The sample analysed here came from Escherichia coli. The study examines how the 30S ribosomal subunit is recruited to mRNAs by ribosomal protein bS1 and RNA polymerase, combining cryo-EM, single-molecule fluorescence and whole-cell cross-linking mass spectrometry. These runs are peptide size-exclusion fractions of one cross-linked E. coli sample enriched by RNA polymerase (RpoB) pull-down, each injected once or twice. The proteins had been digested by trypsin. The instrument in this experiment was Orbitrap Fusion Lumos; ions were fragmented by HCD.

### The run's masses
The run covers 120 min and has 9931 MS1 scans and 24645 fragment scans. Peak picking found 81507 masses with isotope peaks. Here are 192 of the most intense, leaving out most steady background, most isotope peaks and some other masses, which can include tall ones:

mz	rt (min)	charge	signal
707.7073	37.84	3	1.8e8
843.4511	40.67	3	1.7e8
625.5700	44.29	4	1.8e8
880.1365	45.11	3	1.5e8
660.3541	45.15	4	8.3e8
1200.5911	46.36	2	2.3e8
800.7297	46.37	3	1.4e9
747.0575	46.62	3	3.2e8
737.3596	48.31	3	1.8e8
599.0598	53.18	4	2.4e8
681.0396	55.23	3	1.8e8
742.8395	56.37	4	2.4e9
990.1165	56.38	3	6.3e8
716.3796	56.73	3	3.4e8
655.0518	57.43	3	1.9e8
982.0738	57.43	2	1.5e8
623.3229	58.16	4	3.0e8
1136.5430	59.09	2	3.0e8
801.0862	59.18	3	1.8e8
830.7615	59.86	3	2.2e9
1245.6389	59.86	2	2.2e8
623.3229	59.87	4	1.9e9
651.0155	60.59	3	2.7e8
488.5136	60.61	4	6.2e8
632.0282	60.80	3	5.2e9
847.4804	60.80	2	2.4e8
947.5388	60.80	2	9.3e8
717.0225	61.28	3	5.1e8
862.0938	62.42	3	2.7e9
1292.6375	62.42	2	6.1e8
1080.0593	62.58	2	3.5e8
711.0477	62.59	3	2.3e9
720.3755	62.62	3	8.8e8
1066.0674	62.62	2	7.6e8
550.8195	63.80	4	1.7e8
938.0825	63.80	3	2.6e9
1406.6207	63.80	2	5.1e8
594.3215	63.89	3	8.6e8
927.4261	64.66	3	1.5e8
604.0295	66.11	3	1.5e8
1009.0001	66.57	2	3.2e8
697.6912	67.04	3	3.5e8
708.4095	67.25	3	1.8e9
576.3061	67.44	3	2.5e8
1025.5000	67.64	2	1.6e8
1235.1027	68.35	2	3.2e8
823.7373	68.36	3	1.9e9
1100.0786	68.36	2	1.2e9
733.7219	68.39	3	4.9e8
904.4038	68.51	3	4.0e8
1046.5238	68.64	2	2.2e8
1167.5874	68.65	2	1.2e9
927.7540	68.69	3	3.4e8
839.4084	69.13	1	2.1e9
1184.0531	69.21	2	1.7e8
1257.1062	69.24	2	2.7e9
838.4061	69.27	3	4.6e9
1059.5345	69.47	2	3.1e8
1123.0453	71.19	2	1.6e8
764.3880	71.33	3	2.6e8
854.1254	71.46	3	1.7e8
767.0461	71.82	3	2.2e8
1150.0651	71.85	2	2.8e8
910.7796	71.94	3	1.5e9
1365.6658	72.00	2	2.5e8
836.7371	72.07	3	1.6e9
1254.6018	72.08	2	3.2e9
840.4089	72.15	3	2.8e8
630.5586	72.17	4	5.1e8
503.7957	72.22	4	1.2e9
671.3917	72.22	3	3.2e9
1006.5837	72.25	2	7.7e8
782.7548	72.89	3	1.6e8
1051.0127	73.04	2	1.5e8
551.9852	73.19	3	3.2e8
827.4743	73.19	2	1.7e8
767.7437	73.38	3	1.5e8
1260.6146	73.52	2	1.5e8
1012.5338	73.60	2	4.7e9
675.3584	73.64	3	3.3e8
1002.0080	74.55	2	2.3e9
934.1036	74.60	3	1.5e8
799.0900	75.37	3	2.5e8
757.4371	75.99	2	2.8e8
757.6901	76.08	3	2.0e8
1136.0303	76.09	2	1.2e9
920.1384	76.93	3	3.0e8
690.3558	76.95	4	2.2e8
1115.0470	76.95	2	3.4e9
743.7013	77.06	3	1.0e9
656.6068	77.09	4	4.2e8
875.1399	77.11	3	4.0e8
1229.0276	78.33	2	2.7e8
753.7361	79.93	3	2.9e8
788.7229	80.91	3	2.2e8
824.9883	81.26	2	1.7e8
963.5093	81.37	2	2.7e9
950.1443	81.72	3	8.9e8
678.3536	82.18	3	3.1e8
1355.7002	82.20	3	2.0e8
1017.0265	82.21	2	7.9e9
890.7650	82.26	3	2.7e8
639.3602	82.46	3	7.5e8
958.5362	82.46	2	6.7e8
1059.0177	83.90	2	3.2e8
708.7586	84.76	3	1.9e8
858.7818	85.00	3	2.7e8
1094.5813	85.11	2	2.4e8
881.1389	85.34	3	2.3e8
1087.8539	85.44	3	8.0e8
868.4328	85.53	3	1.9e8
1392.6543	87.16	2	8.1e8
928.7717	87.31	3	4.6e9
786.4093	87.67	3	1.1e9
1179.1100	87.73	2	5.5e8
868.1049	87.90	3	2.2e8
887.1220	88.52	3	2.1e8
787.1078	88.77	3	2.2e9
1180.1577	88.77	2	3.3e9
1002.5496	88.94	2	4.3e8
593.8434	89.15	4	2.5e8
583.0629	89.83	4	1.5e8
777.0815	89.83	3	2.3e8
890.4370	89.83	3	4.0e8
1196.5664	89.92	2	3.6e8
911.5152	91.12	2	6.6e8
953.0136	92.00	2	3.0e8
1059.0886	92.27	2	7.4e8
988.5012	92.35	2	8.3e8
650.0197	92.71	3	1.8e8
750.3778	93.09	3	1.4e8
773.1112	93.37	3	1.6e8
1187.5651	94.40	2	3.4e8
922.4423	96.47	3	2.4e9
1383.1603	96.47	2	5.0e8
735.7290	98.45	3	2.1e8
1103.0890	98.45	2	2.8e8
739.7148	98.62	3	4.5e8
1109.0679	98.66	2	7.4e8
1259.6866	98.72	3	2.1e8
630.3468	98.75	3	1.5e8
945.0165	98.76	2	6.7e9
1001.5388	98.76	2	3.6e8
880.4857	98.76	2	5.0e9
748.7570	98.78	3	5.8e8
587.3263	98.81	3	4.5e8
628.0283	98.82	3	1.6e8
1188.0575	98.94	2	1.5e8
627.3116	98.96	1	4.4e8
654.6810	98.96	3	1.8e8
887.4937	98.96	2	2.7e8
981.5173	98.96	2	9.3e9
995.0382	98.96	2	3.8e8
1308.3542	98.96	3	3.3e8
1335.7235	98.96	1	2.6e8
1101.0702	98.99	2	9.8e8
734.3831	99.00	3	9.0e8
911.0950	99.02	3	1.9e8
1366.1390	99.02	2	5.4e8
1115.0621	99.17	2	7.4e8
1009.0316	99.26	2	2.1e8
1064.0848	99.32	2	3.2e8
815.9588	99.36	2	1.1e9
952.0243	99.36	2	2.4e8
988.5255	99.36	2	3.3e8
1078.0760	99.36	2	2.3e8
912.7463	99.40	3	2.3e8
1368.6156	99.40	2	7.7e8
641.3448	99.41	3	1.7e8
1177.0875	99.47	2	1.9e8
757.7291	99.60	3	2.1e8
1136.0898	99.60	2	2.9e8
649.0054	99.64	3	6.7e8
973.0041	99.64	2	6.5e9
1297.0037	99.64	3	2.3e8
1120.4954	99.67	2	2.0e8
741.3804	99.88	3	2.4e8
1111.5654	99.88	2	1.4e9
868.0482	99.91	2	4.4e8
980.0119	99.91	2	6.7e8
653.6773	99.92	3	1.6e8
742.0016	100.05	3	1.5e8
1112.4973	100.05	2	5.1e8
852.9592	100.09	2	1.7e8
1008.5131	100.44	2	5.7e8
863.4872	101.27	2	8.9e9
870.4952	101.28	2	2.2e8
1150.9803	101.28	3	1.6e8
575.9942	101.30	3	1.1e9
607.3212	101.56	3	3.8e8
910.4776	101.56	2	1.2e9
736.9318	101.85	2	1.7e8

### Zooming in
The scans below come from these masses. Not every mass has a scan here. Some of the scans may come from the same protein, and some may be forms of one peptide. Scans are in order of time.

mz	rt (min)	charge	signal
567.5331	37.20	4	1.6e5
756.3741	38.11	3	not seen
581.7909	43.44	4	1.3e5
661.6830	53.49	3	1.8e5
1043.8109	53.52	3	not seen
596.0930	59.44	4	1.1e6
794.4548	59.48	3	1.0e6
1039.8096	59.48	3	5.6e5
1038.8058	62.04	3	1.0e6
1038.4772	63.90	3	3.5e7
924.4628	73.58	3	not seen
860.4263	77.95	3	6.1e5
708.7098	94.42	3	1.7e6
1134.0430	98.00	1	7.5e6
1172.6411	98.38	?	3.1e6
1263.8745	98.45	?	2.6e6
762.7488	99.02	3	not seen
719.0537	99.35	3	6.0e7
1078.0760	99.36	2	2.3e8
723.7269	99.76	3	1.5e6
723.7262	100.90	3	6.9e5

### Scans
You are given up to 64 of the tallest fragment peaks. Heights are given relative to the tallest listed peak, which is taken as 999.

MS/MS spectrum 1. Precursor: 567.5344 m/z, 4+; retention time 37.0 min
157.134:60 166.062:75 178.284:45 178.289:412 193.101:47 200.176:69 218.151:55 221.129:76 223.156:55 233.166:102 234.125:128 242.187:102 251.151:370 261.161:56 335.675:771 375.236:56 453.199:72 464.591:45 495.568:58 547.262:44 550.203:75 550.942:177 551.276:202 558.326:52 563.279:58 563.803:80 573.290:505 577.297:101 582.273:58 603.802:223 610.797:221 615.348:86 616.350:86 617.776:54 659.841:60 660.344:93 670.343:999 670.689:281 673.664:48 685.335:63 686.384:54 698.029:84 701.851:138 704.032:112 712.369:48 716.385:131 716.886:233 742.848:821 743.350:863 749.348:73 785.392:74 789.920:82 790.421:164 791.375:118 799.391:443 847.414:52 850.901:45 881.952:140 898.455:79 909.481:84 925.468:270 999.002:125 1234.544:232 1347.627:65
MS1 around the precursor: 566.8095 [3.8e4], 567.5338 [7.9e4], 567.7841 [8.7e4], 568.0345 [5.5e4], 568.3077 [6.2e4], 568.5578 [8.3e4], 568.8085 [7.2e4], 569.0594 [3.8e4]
Fragment matches: 218.15 (y2 +AK) | 573.29 (y5 +PEE) | 670.34 (y6 +P) | 335.68 (y6 2+) | 898.46 (y8 +DL) | 251.15 (b2 +IH) | 547.26 (b10 2+) | 603.80 (b11 2+ +L) | 685.34 (b12 2+ +Y) | 742.85 (b13 2+ +D) | 495.57 (b13 3+) | 799.39 (b14 2+ +L) | 223.16 (a2) | 563.28 (prec-NH3 4+) | 453.20 (internal PPEE) | 743.35 (b13 2+ isotope)
Sequences that fit: {"IHPGEAMDKNLYDLPPEEAK": "good, 90%"}

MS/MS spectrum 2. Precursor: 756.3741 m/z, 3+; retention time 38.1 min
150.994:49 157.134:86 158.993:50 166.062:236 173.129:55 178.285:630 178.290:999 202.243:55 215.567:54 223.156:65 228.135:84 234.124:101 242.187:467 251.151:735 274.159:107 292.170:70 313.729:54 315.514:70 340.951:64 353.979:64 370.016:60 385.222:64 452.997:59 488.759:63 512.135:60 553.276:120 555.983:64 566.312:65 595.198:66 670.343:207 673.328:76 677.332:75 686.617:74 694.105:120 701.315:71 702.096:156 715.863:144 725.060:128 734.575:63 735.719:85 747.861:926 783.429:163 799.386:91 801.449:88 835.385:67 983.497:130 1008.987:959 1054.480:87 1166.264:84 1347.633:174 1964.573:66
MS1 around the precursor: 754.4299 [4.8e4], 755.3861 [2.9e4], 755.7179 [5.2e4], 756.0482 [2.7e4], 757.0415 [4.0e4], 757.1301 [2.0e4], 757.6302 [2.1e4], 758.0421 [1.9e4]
Same neutral mass as scan 1, in a different charge state. Recurring here: scan 1's b2, b14 2+ and y6.
Fragment matches: 670.34 (y6) | 783.43 (y7 +L) | 1008.99 (y18 2+) | 251.15 (b2 +IH) | 799.39 (b14 2+) | 223.16 (a2)
Sequences that fit: {"IHPGEAMDKNLYDLPPEEAK": "tentative, 60%"}

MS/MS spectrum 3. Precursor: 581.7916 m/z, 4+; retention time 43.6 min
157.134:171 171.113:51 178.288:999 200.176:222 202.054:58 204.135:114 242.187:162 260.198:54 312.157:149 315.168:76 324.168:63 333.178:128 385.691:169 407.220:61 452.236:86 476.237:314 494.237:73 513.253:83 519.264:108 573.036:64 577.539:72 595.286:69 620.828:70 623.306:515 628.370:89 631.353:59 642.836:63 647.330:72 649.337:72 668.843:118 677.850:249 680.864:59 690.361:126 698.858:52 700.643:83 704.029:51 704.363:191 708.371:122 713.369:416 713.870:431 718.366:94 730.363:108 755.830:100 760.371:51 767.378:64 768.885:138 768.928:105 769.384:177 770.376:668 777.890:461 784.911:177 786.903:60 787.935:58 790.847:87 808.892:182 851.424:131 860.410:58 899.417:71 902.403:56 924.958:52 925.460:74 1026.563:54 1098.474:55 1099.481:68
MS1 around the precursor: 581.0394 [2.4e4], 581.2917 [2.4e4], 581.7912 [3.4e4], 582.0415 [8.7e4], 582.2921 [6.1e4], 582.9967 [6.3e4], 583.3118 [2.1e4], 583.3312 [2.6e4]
Fragment matches: 204.14 (y2 +GK) | 333.18 (y3 +E) | 476.24 (y4 +E[Methyl]) | 623.31 (y5 +F) | 312.16 (y5 2+) | 770.38 (y6 +F) | 385.69 (y6 2+) | 899.42 (y7 +E) | 760.37 (y13 2+) | 808.89 (y14 2+ +P) | 494.24 (b4) | 595.29 (b5 +T) | 708.37 (b6 +I) | 620.83 (b11 2+) | 677.85 (b12 2+ +N) | 452.24 (b12 3+) | 713.37 (b13 2+ +A) | 777.89 (b14 2+ +E) | 851.42 (b15 2+ +F) | 924.96 (b16 2+ +F) | 315.17 (y3-H2O) | 690.36 (b6-H2O) | 668.84 (b12-H2O 2+) | 704.36 (b13-H2O 2+) | 768.89 (b14-H2O 2+) | 769.38 (b14-NH3 2+) | 577.54 (prec-NH3 4+) | 647.33 (internal PAHQVN) | 713.87 (b13 2+ isotope) | 925.46 (b16 2+ isotope)
Sequences that fit: {"EQHVTIPAHQVNAEFFE[Methyl]EGK": "good, 90%"}

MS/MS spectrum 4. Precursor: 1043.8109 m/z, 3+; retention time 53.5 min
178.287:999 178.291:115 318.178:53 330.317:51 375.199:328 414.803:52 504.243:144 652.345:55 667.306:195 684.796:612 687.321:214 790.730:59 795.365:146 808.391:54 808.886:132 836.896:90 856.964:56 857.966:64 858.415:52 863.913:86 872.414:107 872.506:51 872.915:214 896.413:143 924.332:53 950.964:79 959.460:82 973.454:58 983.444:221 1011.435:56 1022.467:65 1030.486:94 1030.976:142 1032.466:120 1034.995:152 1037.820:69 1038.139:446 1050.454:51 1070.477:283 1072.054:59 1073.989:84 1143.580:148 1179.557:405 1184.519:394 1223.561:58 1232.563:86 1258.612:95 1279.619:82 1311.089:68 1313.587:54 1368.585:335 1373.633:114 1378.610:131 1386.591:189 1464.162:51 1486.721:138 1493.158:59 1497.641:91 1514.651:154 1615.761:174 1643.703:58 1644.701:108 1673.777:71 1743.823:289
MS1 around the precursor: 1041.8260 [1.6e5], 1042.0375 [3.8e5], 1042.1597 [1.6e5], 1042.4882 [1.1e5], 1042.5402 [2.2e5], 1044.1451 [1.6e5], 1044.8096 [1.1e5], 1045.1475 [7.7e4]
Fragment matches: 318.18 (y3 +GNK) | 375.20 (y4 +G) | 504.24 (y5 +E) | 667.31 (y6 +Y) | 795.37 (y7 +Q) | 896.41 (y8 +T) | 983.44 (y9 +S) | 1070.48 (y10 +S) | 1184.52 (y11 +N) | 1386.59 (y12 +W[Oxidation]) | 1514.65 (y14 +GA) | 1643.70 (y15 +E) | 1050.45 (y19 2+) | 959.46 (b10) | 1143.58 (b12 +AI) | 1258.61 (b13 +D) | 1373.63 (b14 +D) | 687.32 (b14 2+) | 1486.72 (b15 +I) | 1615.76 (b16 +E) | 808.39 (b16 2+) | 836.90 (b17 2+ +G) | 1743.82 (b18 +A) | 872.41 (b18 2+) | 973.45 (b19 2+ +W[Oxidation]) | 1073.99 (b21 2+ +NS) | 1313.59 (b25 2+) | 1368.59 (y12-H2O) | 684.80 (y12-H2O 2+) | 1038.14 (prec-NH3 3+) | 872.92 (b18 2+ isotope) | 1644.70 (y15 isotope)
Sequences that fit: {"FGSSISGSHVAIDDIEGAW[Oxidation]NSSTQYEGGNK": "good, 90%"}

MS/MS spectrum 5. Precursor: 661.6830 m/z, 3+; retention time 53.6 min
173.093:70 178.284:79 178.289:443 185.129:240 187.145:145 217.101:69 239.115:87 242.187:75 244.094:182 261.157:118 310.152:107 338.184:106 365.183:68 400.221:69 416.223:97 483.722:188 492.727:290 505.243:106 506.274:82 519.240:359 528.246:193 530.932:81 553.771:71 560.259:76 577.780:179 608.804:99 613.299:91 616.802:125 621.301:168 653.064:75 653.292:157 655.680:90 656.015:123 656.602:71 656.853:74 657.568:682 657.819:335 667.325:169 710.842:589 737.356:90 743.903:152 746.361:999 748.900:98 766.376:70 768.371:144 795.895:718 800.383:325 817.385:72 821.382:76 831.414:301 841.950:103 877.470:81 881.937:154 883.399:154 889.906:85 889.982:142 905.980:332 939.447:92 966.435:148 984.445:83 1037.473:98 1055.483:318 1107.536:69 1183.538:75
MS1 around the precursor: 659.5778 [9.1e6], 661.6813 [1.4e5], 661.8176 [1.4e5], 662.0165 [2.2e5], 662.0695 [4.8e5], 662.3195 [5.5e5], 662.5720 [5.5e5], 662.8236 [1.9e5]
Fragment matches: 748.90 (y13 2+) | 841.95 (y15 2+ +SV) | 877.47 (y16 2+ +A) | 905.98 (y17 2+ +G) | 173.09 (b2 +AT) | 655.68 (prec-H2O 3+) | 656.02 (prec-NH3 3+)
Sequences that fit: {"ATGASVVLFDHALSPAQE[Methyl]R": "speculative, 20%", "ATGASVVLFD[Methyl]HALSPAQER": "speculative, 10%"}
The peaks do not settle the modification site.

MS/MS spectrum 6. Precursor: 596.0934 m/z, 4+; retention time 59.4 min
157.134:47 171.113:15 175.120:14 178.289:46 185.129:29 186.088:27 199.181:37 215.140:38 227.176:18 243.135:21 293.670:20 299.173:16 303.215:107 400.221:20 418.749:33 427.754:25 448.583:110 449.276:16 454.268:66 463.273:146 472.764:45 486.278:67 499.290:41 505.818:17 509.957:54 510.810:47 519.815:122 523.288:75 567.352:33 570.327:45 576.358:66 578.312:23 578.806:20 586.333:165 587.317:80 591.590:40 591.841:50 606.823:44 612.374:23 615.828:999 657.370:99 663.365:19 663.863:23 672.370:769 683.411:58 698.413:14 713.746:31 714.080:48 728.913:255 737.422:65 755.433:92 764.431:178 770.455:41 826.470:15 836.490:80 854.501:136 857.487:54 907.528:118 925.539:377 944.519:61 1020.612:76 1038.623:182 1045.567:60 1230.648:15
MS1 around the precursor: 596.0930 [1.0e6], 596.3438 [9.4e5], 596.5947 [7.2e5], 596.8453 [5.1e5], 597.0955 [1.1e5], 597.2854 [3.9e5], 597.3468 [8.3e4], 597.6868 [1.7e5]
Fragment matches: 175.12 (y1 +R) | 303.22 (y2 +K) | 586.33 (y5 +PAD) | 293.67 (y5 2+) | 657.37 (y6 +A) | 770.46 (y7 +L) | 857.49 (y8 +S) | 944.52 (y9 +S) | 472.76 (y9 2+) | 1045.57 (y10 +T) | 523.29 (y10 2+) | 587.32 (y11 2+ +Q) | 1230.65 (y12 +G) | 615.83 (y12 2+) | 672.37 (y13 2+ +I) | 448.58 (y13 3+) | 728.91 (y14 2+ +I) | 486.28 (y14 3+) | 764.43 (y15 2+ +A) | 509.96 (y15 3+) | 713.75 (y21 3+) | 243.14 (b2 +EI) | 698.41 (b6) | 755.43 (b7 +G) | 854.50 (b8 +V) | 427.75 (b8 2+) | 925.54 (b9 +A) | 463.27 (b9 2+) | 1038.62 (b10 +I) | 519.82 (b10 2+) | 576.36 (b11 2+ +I) | 578.31 (y11-H2O 2+) | 578.81 (y11-NH3 2+) | 606.82 (y12-H2O 2+) | 663.37 (y13-H2O 2+) | 663.86 (y13-NH3 2+) | 737.42 (b7-H2O) | 836.49 (b8-H2O) | 418.75 (b8-H2O 2+) | 907.53 (b9-H2O) | 454.27 (b9-H2O 2+) | 1020.61 (b10-H2O) | 510.81 (b10-H2O 2+) | 567.35 (b11-H2O 2+) | 215.14 (a2) | 591.59 (prec-H2O 4+) | 591.84 (prec-NH3 4+) | 157.13 (internal AI-CO) | 171.11 (internal VA) | 185.13 (internal AI) | 186.09 (internal GQ) | 199.18 (internal II-CO) | 227.18 (internal II) | 299.17 (internal IGQ) | 400.22 (internal KDVG) | 714.08 (y21 3+ isotope)
Sequences that fit: {"EIIKDVGVAIIGQTSSLAPADKR": "firm, 99%"}

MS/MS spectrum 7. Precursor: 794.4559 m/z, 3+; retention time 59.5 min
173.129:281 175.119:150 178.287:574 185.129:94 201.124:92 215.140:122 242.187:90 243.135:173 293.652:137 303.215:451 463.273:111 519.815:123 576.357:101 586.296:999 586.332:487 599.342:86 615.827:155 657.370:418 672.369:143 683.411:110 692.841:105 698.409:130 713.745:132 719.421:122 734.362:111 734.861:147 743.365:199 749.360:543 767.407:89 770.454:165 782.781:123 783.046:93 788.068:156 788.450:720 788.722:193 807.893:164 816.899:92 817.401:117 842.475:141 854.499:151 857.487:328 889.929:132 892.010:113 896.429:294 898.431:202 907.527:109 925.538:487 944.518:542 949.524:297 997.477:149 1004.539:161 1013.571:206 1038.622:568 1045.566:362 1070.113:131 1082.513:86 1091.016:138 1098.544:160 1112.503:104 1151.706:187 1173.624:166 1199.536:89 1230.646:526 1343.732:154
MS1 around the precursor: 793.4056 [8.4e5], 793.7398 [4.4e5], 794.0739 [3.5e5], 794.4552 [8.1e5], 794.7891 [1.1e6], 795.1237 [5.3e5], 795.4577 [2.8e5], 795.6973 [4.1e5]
The same neutral mass as scan 6, in a different charge state and at about the same time. Shared peaks include scan 6's y7, y8, y9, y10, y12, y12 2+, y13 2+ and y21 3+.
Fragment matches: 175.12 (y1 +R) | 303.22 (y2 +K) | 586.33 (y5 +PAD) | 657.37 (y6 +A) | 770.45 (y7 +L) | 857.49 (y8 +S) | 944.52 (y9 +S) | 1045.57 (y10 +T) | 1173.62 (y11 +Q) | 1230.65 (y12 +G) | 615.83 (y12 2+) | 1343.73 (y13 +I) | 672.37 (y13 2+) | 842.48 (y17 2+) | 892.01 (y18 2+ +V) | 949.52 (y19 2+ +D) | 1013.57 (y20 2+ +K) | 1070.11 (y21 2+ +I) | 713.75 (y21 3+) | 243.14 (b2 +EI) | 599.34 (b5 +IKD) | 698.41 (b6 +V) | 854.50 (b8 +GV) | 925.54 (b9 +A) | 463.27 (b9 2+) | 1038.62 (b10 +I) | 519.82 (b10 2+) | 1151.71 (b11 +I) | 576.36 (b11 2+) | 719.42 (b14 2+ +GQT) | 907.53 (b9-H2O) | 215.14 (a2) | 788.45 (prec-H2O 3+) | 173.13 (internal SL-CO) | 185.13 (internal AI) | 201.12 (internal SL) | 242.19 (internal IK)
Sequences that fit: {"EIIKDVGVAIIGQTSSLAPADKR": "firm, 99%"}

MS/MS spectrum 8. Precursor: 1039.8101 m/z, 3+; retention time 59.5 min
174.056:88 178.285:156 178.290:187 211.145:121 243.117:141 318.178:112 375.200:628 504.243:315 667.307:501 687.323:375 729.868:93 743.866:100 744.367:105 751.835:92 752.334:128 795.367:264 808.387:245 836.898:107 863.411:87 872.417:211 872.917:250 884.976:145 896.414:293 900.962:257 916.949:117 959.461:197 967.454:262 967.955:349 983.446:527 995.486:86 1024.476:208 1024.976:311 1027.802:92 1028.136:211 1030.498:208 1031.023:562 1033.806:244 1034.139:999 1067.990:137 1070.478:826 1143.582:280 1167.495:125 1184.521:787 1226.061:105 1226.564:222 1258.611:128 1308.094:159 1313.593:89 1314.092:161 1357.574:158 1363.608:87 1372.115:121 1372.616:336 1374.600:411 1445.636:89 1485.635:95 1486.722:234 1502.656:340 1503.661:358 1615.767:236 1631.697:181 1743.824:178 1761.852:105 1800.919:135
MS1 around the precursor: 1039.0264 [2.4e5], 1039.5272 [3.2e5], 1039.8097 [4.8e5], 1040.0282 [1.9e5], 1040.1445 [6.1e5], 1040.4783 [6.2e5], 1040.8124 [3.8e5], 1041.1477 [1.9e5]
Compared with scan 4, this peptide measures about 12.00 Da lighter. Shared peaks include that scan's y4, y5, y6, y7, y8, y9, y10 and y11. Moved by the same mass, divided by the ion's charge: scan 4's b19 2+ to 967.45, b21 2+ to 1067.99, y12 to 1374.60, y14 to 1502.66, y15 to 1631.70.
Fragment matches: 318.18 (y3 +GNK) | 375.20 (y4 +G) | 504.24 (y5 +E) | 667.31 (y6 +Y) | 795.37 (y7 +Q) | 896.41 (y8 +T) | 983.45 (y9 +S) | 1070.48 (y10 +S) | 1184.52 (y11 +N) | 1374.60 (y12 +W[Trp->Kynurenin]) | 1445.64 (y13 +A) | 1502.66 (y14 +G) | 751.84 (y14 2+) | 1631.70 (y15 +E) | 1313.59 (y25 2+) | 959.46 (b10) | 1030.50 (b11 +A) | 1143.58 (b12 +I) | 1258.61 (b13 +D) | 687.32 (b14 2+ +D) | 1486.72 (b15 +I) | 743.87 (b15 2+) | 1615.77 (b16 +E) | 808.39 (b16 2+) | 836.90 (b17 2+ +G) | 1743.82 (b18 +A) | 872.42 (b18 2+) | 967.45 (b19 2+ +W[Trp->Kynurenin]) | 1024.48 (b20 2+ +N) | 1067.99 (b21 2+ +S) | 1226.06 (b24 2+ +STQ) | 1372.12 (b26 2+ +YE) | 1167.50 (y11-NH3) | 1357.57 (y12-NH3) | 1485.64 (y14-NH3) | 863.41 (b18-H2O 2+) | 1363.61 (b26-NH3 2+) | 1033.81 (prec-H2O 3+) | 1034.14 (prec-NH3 3+) | 744.37 (b15 2+ isotope) | 752.33 (y14 2+ isotope) | 872.92 (b18 2+ isotope) | 967.96 (b19 2+ isotope) | 1024.98 (b20 2+ isotope) | 1226.56 (b24 2+ isotope) | 1314.09 (y25 2+ isotope) | 1372.62 (b26 2+ isotope) | 1503.66 (y14 isotope)
Sequences that fit: {"FGSSISGSHVAIDDIEGAW[Trp->Kynurenin]NSSTQYEGGNK": "good, 90%"}

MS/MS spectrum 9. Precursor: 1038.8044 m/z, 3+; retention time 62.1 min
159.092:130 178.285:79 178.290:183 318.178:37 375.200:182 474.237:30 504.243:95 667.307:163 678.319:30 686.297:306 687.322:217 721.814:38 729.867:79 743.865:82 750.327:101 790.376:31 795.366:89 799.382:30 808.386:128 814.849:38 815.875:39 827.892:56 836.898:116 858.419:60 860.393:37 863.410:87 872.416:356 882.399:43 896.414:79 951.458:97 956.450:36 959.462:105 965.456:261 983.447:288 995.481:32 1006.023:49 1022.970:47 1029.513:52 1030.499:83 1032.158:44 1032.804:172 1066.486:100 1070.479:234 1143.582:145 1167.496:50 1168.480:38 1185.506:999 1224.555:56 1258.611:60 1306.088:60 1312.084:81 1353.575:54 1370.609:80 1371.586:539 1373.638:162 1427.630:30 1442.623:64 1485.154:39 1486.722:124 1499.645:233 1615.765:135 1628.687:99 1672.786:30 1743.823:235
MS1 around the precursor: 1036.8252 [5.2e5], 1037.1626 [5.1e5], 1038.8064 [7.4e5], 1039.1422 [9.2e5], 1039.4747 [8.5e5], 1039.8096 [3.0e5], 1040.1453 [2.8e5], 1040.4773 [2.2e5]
Against scan 8, this peptide measures about 3.02 Da lighter. Shared peaks include scan 8's y3, y4, y5, y6, y7, y8, y9 and y10. Moved by the same mass, divided by the ion's charge: that scan's b20 2+ to 1022.97, b21 2+ to 1066.49, b24 2+ to 1224.56, b26 2+ to 1370.61, y12 to 1371.59.
Fragment matches: 318.18 (y3 +GNK) | 375.20 (y4 +G) | 504.24 (y5 +E) | 667.31 (y6 +Y) | 795.37 (y7 +Q) | 896.41 (y8 +T) | 983.45 (y9 +S) | 1070.48 (y10 +S) | 1185.51 (y11 +N[Deamidated]) | 1371.59 (y12 +W) | 686.30 (y12 2+) | 1442.62 (y13 +A) | 721.81 (y13 2+) | 1499.65 (y14 +G) | 750.33 (y14 2+) | 1628.69 (y15 +E) | 814.85 (y15 2+) | 1312.08 (y25 2+) | 860.39 (b9) | 959.46 (b10 +V) | 1030.50 (b11 +A) | 1143.58 (b12 +I) | 1258.61 (b13 +D) | 1373.64 (b14 +D) | 687.32 (b14 2+) | 1486.72 (b15 +I) | 743.87 (b15 2+) | 1615.77 (b16 +E) | 808.39 (b16 2+) | 1672.79 (b17 +G) | 836.90 (b17 2+) | 1743.82 (b18 +A) | 872.42 (b18 2+) | 965.46 (b19 2+ +W) | 1022.97 (b20 2+ +N[Deamidated]) | 1066.49 (b21 2+ +S) | 1224.56 (b24 2+ +STQ) | 1306.09 (b25 2+ +Y) | 1370.61 (b26 2+ +E) | 1427.63 (b28 2+ +GG) | 1167.50 (y11-H2O) | 1168.48 (y11-NH3) | 1353.58 (y12-H2O) | 474.24 (b5-H2O) | 678.32 (b14-H2O 2+) | 799.38 (b16-H2O 2+) | 827.89 (b17-H2O 2+) | 863.41 (b18-H2O 2+) | 956.45 (b19-H2O 2+) | 1032.80 (prec-H2O 3+) | 159.09 (imm(W))
Sequences that fit: {"FGSSISGSHVAIDDIEGAWN[Deamidated]SSTQYEGGNK": "firm, 99%"}

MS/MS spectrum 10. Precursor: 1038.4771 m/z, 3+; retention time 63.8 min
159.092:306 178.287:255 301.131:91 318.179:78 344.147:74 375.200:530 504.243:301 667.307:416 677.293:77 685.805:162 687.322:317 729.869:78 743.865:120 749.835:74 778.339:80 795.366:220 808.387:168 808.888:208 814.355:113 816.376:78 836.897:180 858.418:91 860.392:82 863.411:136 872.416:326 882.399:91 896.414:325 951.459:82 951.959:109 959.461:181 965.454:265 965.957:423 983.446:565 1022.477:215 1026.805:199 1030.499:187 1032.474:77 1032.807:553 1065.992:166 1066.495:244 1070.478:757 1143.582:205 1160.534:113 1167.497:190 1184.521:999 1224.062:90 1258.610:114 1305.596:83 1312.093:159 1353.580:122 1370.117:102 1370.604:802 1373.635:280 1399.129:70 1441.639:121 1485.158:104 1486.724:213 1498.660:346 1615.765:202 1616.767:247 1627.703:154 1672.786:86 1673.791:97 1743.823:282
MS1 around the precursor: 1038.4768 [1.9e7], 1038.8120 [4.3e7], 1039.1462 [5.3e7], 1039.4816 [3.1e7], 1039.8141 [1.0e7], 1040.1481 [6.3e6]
Compared with scan 9, this peptide measures about 0.98 Da lighter. Recurring here: that scan's y3, y4, y5, y6, y7, y8, y9 and y10. Moved by the same mass, divided by the ion's charge: that scan's b20 2+ to 1022.48, b21 2+ to 1065.99, b24 2+ to 1224.06, b25 2+ to 1305.60, b26 2+ to 1370.12.
Fragment matches: 318.18 (y3 +GNK) | 375.20 (y4 +G) | 504.24 (y5 +E) | 667.31 (y6 +Y) | 795.37 (y7 +Q) | 896.41 (y8 +T) | 983.45 (y9 +S) | 1070.48 (y10 +S) | 1184.52 (y11 +N) | 1370.60 (y12 +W) | 685.81 (y12 2+) | 1441.64 (y13 +A) | 1498.66 (y14 +G) | 749.84 (y14 2+) | 1627.70 (y15 +E) | 814.36 (y15 2+) | 860.39 (b9) | 959.46 (b10 +V) | 1030.50 (b11 +A) | 1143.58 (b12 +I) | 1258.61 (b13 +D) | 1373.64 (b14 +D) | 687.32 (b14 2+) | 1486.72 (b15 +I) | 743.87 (b15 2+) | 1615.77 (b16 +E) | 808.39 (b16 2+) | 1672.79 (b17 +G) | 836.90 (b17 2+) | 1743.82 (b18 +A) | 872.42 (b18 2+) | 965.45 (b19 2+ +W) | 1022.48 (b20 2+ +N) | 1065.99 (b21 2+ +S) | 1224.06 (b24 2+ +STQ) | 1305.60 (b25 2+ +Y) | 1370.12 (b26 2+ +E) | 778.34 (y7-NH3) | 1167.50 (y11-NH3) | 1353.58 (y12-NH3) | 677.29 (y12-NH3 2+) | 863.41 (b18-H2O 2+) | 1032.47 (prec-H2O 3+) | 1032.81 (prec-NH3 3+) | 301.13 (internal WN) | 344.15 (internal IDD) | 159.09 (imm(W)) | 808.89 (b16 2+ isotope) | 965.96 (b19 2+ isotope) | 1066.50 (b21 2+ isotope) | 1616.77 (b16 isotope) | 1673.79 (b17 isotope)
Sequences that fit: {"FGSSISGSHVAIDDIEGAWNSSTQYEGGNK": "firm, 99%"}

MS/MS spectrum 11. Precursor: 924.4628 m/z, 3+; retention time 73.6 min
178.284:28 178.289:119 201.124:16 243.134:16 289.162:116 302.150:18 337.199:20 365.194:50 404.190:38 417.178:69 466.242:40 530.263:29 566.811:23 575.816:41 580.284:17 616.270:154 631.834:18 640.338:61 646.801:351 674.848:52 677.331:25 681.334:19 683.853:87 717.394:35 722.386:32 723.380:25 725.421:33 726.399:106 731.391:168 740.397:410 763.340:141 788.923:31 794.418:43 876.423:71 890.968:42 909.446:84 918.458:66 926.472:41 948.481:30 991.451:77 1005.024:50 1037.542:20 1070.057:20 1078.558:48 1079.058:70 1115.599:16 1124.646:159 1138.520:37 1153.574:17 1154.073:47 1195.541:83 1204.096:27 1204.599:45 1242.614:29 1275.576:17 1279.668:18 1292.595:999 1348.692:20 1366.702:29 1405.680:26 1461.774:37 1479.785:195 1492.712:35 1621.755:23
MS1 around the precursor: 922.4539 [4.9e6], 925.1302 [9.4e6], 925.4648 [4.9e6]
Fragment matches: 289.16 (y2 +NR) | 404.19 (y3 +D) | 616.27 (y5 +PD) | 763.34 (y6 +F) | 876.42 (y7 +I) | 991.45 (y8 +D) | 1138.52 (y9 +F) | 1195.54 (y10 +G) | 1292.60 (y11 +P) | 646.80 (y11 2+) | 1405.68 (y12 +I) | 1492.71 (y13 +S) | 1621.76 (y14 +E) | 1153.57 (y21 2+) | 1204.10 (y22 2+ +T) | 365.19 (b4) | 466.24 (b5 +T) | 580.28 (b7 +GG) | 681.33 (b8 +T) | 794.42 (b9 +L) | 909.45 (b10 +D) | 1037.54 (b11 +K) | 575.82 (b12 2+ +L) | 1279.67 (b13 +E) | 640.34 (b13 2+) | 1366.70 (b14 +S) | 683.85 (b14 2+) | 1479.79 (b15 +I) | 740.40 (b15 2+) | 788.92 (b16 2+ +P) | 890.97 (b18 2+ +GF) | 948.48 (b19 2+ +D) | 1005.02 (b20 2+ +I) | 1078.56 (b21 2+ +F) | 1275.58 (y11-NH3) | 566.81 (b12-H2O 2+) | 1348.69 (b14-H2O) | 674.85 (b14-H2O 2+) | 1461.77 (b15-H2O) | 731.39 (b15-H2O 2+) | 337.20 (a4) | 918.46 (prec-H2O 3+) | 201.12 (internal SI) | 243.13 (internal LE) | 302.15 (internal PGF) | 417.18 (internal PGFD) | 530.26 (internal PGFDI) | 677.33 (internal PGFDIF) | 1079.06 (b21 2+ isotope) | 1204.60 (y22 2+ isotope)
Sequences that fit: {"GLGHTGGTLDKLESIPGFDIFPDDNR": "firm, 99%"}

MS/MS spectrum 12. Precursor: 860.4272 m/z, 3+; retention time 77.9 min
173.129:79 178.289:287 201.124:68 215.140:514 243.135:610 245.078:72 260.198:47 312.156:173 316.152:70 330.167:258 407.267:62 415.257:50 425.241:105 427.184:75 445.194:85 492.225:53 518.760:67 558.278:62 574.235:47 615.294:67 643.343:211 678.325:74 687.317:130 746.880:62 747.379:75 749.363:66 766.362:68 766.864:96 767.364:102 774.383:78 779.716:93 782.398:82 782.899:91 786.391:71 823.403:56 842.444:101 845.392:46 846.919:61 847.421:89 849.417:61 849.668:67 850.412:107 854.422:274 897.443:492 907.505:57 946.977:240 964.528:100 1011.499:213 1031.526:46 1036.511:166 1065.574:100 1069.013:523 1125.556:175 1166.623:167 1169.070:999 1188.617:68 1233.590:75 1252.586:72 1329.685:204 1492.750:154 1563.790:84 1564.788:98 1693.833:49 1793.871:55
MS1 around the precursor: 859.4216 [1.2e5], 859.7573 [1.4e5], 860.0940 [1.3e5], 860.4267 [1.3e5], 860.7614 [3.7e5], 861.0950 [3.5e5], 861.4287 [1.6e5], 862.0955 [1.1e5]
Fragment matches: 260.20 (y2 +IK) | 407.27 (y3 +F) | 907.51 (y7) | 964.53 (y8 +G) | 1065.57 (y9 +T) | 1166.62 (y10 +T) | 1329.69 (y11 +Y) | 1492.75 (y12 +Y) | 746.88 (y12 2+) | 1563.79 (y13 +A) | 782.40 (y13 2+) | 846.92 (y14 2+ +E) | 1793.87 (y15 +T) | 897.44 (y15 2+) | 946.98 (y16 2+ +V) | 1011.50 (y17 2+ +E) | 1069.01 (y18 2+ +D) | 1125.56 (y19 2+ +L) | 1169.07 (y20 2+ +S) | 779.72 (y20 3+) | 1233.59 (y21 2+ +E) | 243.14 (b2 +LE) | 330.17 (b3 +S) | 558.28 (b5 +LD) | 687.32 (b6 +E) | 786.39 (b7 +V) | 312.16 (b3-H2O) | 425.24 (b4-H2O) | 215.14 (a2) | 854.42 (prec-H2O 3+) | 173.13 (internal SL-CO) | 201.12 (internal SL) | 245.08 (internal DE) | 316.15 (internal SLD) | 445.19 (internal ESLD) | 747.38 (y12 2+ isotope) | 782.90 (y13 2+ isotope) | 847.42 (y14 2+ isotope) | 1564.79 (y13 isotope)
Sequences that fit: {"LESLDEVTEAYYTTGHYSIFIK": "firm, 99%"}

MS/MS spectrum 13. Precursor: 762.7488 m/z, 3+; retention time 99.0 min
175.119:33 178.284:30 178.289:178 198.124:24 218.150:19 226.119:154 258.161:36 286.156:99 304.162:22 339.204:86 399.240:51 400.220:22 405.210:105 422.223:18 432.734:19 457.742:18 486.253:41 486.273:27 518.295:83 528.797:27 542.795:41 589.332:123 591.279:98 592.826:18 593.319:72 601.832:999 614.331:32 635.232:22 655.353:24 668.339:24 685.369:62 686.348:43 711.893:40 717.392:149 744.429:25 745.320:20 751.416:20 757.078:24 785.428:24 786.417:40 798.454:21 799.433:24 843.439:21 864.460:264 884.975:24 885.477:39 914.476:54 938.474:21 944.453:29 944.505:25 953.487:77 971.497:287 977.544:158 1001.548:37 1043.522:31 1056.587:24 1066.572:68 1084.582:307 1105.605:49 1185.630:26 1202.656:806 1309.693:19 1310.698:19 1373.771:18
Fragment matches: 175.12 (y1 +R) | 304.16 (y2 +E) | 405.21 (y3 +T) | 518.30 (y4 +L) | 589.33 (y5 +A) | 717.39 (y6 +Q) | 864.46 (y7 +F) | 432.73 (y7 2+) | 977.54 (y8 +L) | 1105.61 (y9 +Q) | 1202.66 (y10 +P) | 601.83 (y10 2+) | 944.51 (y18 2+) | 286.16 (b2 +VW) | 399.24 (b3 +L) | 486.27 (b4 +S) | 685.37 (b6 +AQ) | 786.42 (b7 +T) | 843.44 (b8 +G) | 914.48 (b9 +A) | 971.50 (b10 +G) | 1084.58 (b11 +I) | 1309.69 (b13 +PQ) | 1185.63 (y10-NH3) | 592.83 (y10-H2O 2+) | 593.32 (y10-NH3 2+) | 668.34 (b6-NH3) | 953.49 (b10-H2O) | 1066.57 (b11-H2O) | 258.16 (a2) | 1056.59 (a11) | 757.08 (prec-NH3 3+) | 198.12 (internal PQ-CO) | 226.12 (internal PQ) | 339.20 (internal IPQ) | 400.22 (internal LSAQ) | 614.33 (internal PQLFQ) | 1310.70 (b13 isotope)
Sequences that fit: {"VWLSAQTGAGIPQLFQALTER": "firm, 99%"}

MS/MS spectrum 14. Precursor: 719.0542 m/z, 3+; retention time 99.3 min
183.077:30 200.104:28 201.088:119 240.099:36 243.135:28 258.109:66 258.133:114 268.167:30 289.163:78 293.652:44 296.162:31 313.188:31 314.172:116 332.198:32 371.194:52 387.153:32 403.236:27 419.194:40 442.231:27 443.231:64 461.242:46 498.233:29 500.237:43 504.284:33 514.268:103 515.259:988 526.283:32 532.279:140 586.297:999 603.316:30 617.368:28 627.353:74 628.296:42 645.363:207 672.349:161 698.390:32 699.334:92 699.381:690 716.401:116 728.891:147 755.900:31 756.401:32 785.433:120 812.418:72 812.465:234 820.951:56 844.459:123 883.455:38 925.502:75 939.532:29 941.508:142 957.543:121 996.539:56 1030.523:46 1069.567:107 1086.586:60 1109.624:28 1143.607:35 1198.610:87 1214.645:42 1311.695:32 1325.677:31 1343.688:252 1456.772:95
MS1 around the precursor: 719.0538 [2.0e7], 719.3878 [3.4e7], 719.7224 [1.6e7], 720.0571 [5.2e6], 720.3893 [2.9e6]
Fragment matches: 289.16 (y2 +NR) | 515.26 (y4 +PE) | 258.13 (y4 2+) | 586.30 (y5 +A) | 293.65 (y5 2+) | 699.38 (y6 +I) | 812.47 (y7 +L) | 941.51 (y8 +E) | 1069.57 (y9 +Q) | 1198.61 (y10 +E) | 1311.70 (y11 +I) | 755.90 (y13 2+ +AQ) | 201.09 (b2 +EA) | 314.17 (b3 +I) | 461.24 (b4 +F) | 532.28 (b5 +A) | 645.36 (b6 +L) | 716.40 (b7 +A) | 844.46 (b8 +Q) | 957.54 (b9 +I) | 1086.59 (b10 +E) | 1214.65 (b11 +Q) | 1343.69 (b12 +E) | 1456.77 (b13 +L) | 498.23 (y4-NH3) | 526.28 (y9-H2O 2+) | 183.08 (b2-H2O) | 296.16 (b3-H2O) | 443.23 (b4-H2O) | 514.27 (b5-H2O) | 627.35 (b6-H2O) | 698.39 (b7-H2O) | 939.53 (b9-H2O) | 1325.68 (b12-H2O) | 504.28 (a5) | 617.37 (a6) | 200.10 (internal AQ) | 240.10 (internal EQ-H2O) | 243.14 (internal IE) | 258.11 (internal EQ) | 313.19 (internal LAQ) | 332.20 (internal AIF) | 371.19 (internal QIE) | 387.15 (internal EQE) | 403.24 (internal AIFA) | 442.23 (internal AQIE) | 500.24 (internal IEQE) | 756.40 (y13 2+ isotope)
Sequences that fit: {"EAIFALAQIEQELIAPENR": "firm, 99%"}

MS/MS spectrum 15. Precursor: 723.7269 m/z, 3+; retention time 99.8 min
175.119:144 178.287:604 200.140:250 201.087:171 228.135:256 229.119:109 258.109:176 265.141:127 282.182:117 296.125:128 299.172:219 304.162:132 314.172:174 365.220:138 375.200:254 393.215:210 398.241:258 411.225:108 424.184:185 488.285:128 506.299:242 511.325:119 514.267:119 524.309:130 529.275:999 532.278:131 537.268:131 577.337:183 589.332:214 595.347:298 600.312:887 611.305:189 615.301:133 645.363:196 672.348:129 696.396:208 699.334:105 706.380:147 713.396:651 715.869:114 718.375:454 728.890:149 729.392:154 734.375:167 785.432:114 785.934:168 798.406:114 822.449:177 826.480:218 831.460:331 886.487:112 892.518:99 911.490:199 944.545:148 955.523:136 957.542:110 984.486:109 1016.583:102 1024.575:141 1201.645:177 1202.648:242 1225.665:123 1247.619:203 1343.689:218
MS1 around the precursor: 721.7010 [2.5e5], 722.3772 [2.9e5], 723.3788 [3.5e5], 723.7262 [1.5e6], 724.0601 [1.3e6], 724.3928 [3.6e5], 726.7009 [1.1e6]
Relative to scan 14, this peptide measures about 14.02 Da heavier. Recurring here: scan 14's b2, b3, b5, b6, b9 and b12. Moved by the same mass, divided by the ion's charge: scan 14's y4 to 529.28, y4 2+ to 265.14, y5 to 600.31, y6 to 713.40, y7 to 826.48.
Fragment matches: 175.12 (y1 +R) | 529.28 (y4 +PE[Methyl]N) | 265.14 (y4 2+) | 600.31 (y5 +A) | 713.40 (y6 +I) | 826.48 (y7 +L) | 955.52 (y8 +E) | 201.09 (b2 +EA) | 314.17 (b3 +I) | 532.28 (b5 +FA) | 645.36 (b6 +L) | 957.54 (b9 +AQI) | 1343.69 (b12 +EQE) | 718.38 (y12-H2O 2+) | 514.27 (b5-H2O) | 282.18 (internal IAP)
Sequences that fit: {"EAIFALAQIEQELIAPE[Methyl]NR": "good, 85%"}

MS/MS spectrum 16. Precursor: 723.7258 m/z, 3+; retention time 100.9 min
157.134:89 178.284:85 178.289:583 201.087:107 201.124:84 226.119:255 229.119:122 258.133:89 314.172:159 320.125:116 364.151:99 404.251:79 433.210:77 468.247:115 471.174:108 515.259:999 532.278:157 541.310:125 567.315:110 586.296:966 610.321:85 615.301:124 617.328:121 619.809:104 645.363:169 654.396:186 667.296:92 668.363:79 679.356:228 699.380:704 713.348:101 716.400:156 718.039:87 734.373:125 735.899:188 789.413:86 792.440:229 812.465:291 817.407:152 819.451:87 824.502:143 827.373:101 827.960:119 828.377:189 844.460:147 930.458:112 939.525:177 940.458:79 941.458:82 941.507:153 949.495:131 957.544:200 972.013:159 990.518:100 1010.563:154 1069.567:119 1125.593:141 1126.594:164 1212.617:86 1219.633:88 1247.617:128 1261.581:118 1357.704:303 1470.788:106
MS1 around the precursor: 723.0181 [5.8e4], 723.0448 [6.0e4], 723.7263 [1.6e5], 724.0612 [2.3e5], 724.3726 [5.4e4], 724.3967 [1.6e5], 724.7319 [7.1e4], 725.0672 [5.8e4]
The same precursor as scan 15. A modification may sit on another residue here, which would move the fragments between the two sites. The peaks in common include that scan's b2, b3, b5, b6 and b9.
Fragment matches: 515.26 (y4) | 258.13 (y4 2+) | 586.30 (y5 +A) | 699.38 (y6 +I) | 812.47 (y7 +L) | 941.51 (y8 +E) | 1069.57 (y9 +Q) | 1212.62 (y10 +E[Methyl]) | 819.45 (y14 2+) | 201.09 (b2 +EA) | 314.17 (b3 +I) | 532.28 (b5 +FA) | 645.36 (b6 +L) | 716.40 (b7 +A) | 844.46 (b8 +Q) | 957.54 (b9 +I) | 1357.70 (b12 +E[Methyl]QE) | 1470.79 (b13 +L) | 939.53 (b9-H2O)
Sequences that fit: {"EAIFALAQIE[Methyl]QELIAPENR": "good, 90%"}

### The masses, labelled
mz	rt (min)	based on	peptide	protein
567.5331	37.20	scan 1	IHPGEAMDKNLYDLPPEEAK	glnA
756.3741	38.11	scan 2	IHPGEAMDKNLYDLPPEEAK (uncertain)	glnA, if the peptide is right
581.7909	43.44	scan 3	EQHVTIPAHQVNAEFFE[Methyl]EGK	glnA
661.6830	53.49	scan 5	ATGASVVLFDHALSPAQE[Methyl]R (only a guess)	hflX, if the peptide is right
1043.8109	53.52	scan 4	FGSSISGSHVAIDDIEGAW[Oxidation]NSSTQYEGGNK	glnA
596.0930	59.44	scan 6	EIIKDVGVAIIGQTSSLAPADKR	deoA
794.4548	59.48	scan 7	EIIKDVGVAIIGQTSSLAPADKR	deoA
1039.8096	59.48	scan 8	FGSSISGSHVAIDDIEGAW[Trp->Kynurenin]NSSTQYEGGNK	glnA
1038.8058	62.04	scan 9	FGSSISGSHVAIDDIEGAWN[Deamidated]SSTQYEGGNK	glnA
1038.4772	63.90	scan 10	FGSSISGSHVAIDDIEGAWNSSTQYEGGNK	glnA
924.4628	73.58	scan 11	GLGHTGGTLDKLESIPGFDIFPDDNR	deoA
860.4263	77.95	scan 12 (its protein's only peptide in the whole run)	LESLDEVTEAYYTTGHYSIFIK	asnC (rests on one peptide)
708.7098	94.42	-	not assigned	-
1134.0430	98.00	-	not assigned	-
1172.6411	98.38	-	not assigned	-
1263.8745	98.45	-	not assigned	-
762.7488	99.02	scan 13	VWLSAQTGAGIPQLFQALTER	hflX
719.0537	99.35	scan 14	EAIFALAQIEQELIAPENR	gatZ
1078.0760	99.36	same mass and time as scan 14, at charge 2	EAIFALAQIEQELIAPENR	gatZ
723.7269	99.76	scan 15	EAIFALAQIEQELIAPE[Methyl]NR	gatZ
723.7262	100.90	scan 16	EAIFALAQIE[Methyl]QELIAPENR	gatZ

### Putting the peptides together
- Scans 1, 3, 4, 8, 9 and 10: 3 peptides of Glutamine synthetase (glnA, P0A9C7). These scans cover residues 29-48, 141-170 and 387-406 of its 469 residues. Scan 2 may belong here too.
- Scans 6, 7 and 11: 2 peptides of Thymidine phosphorylase (deoA, Q8XB35). These scans cover residues 116-141 and 144-166 of its 440 residues.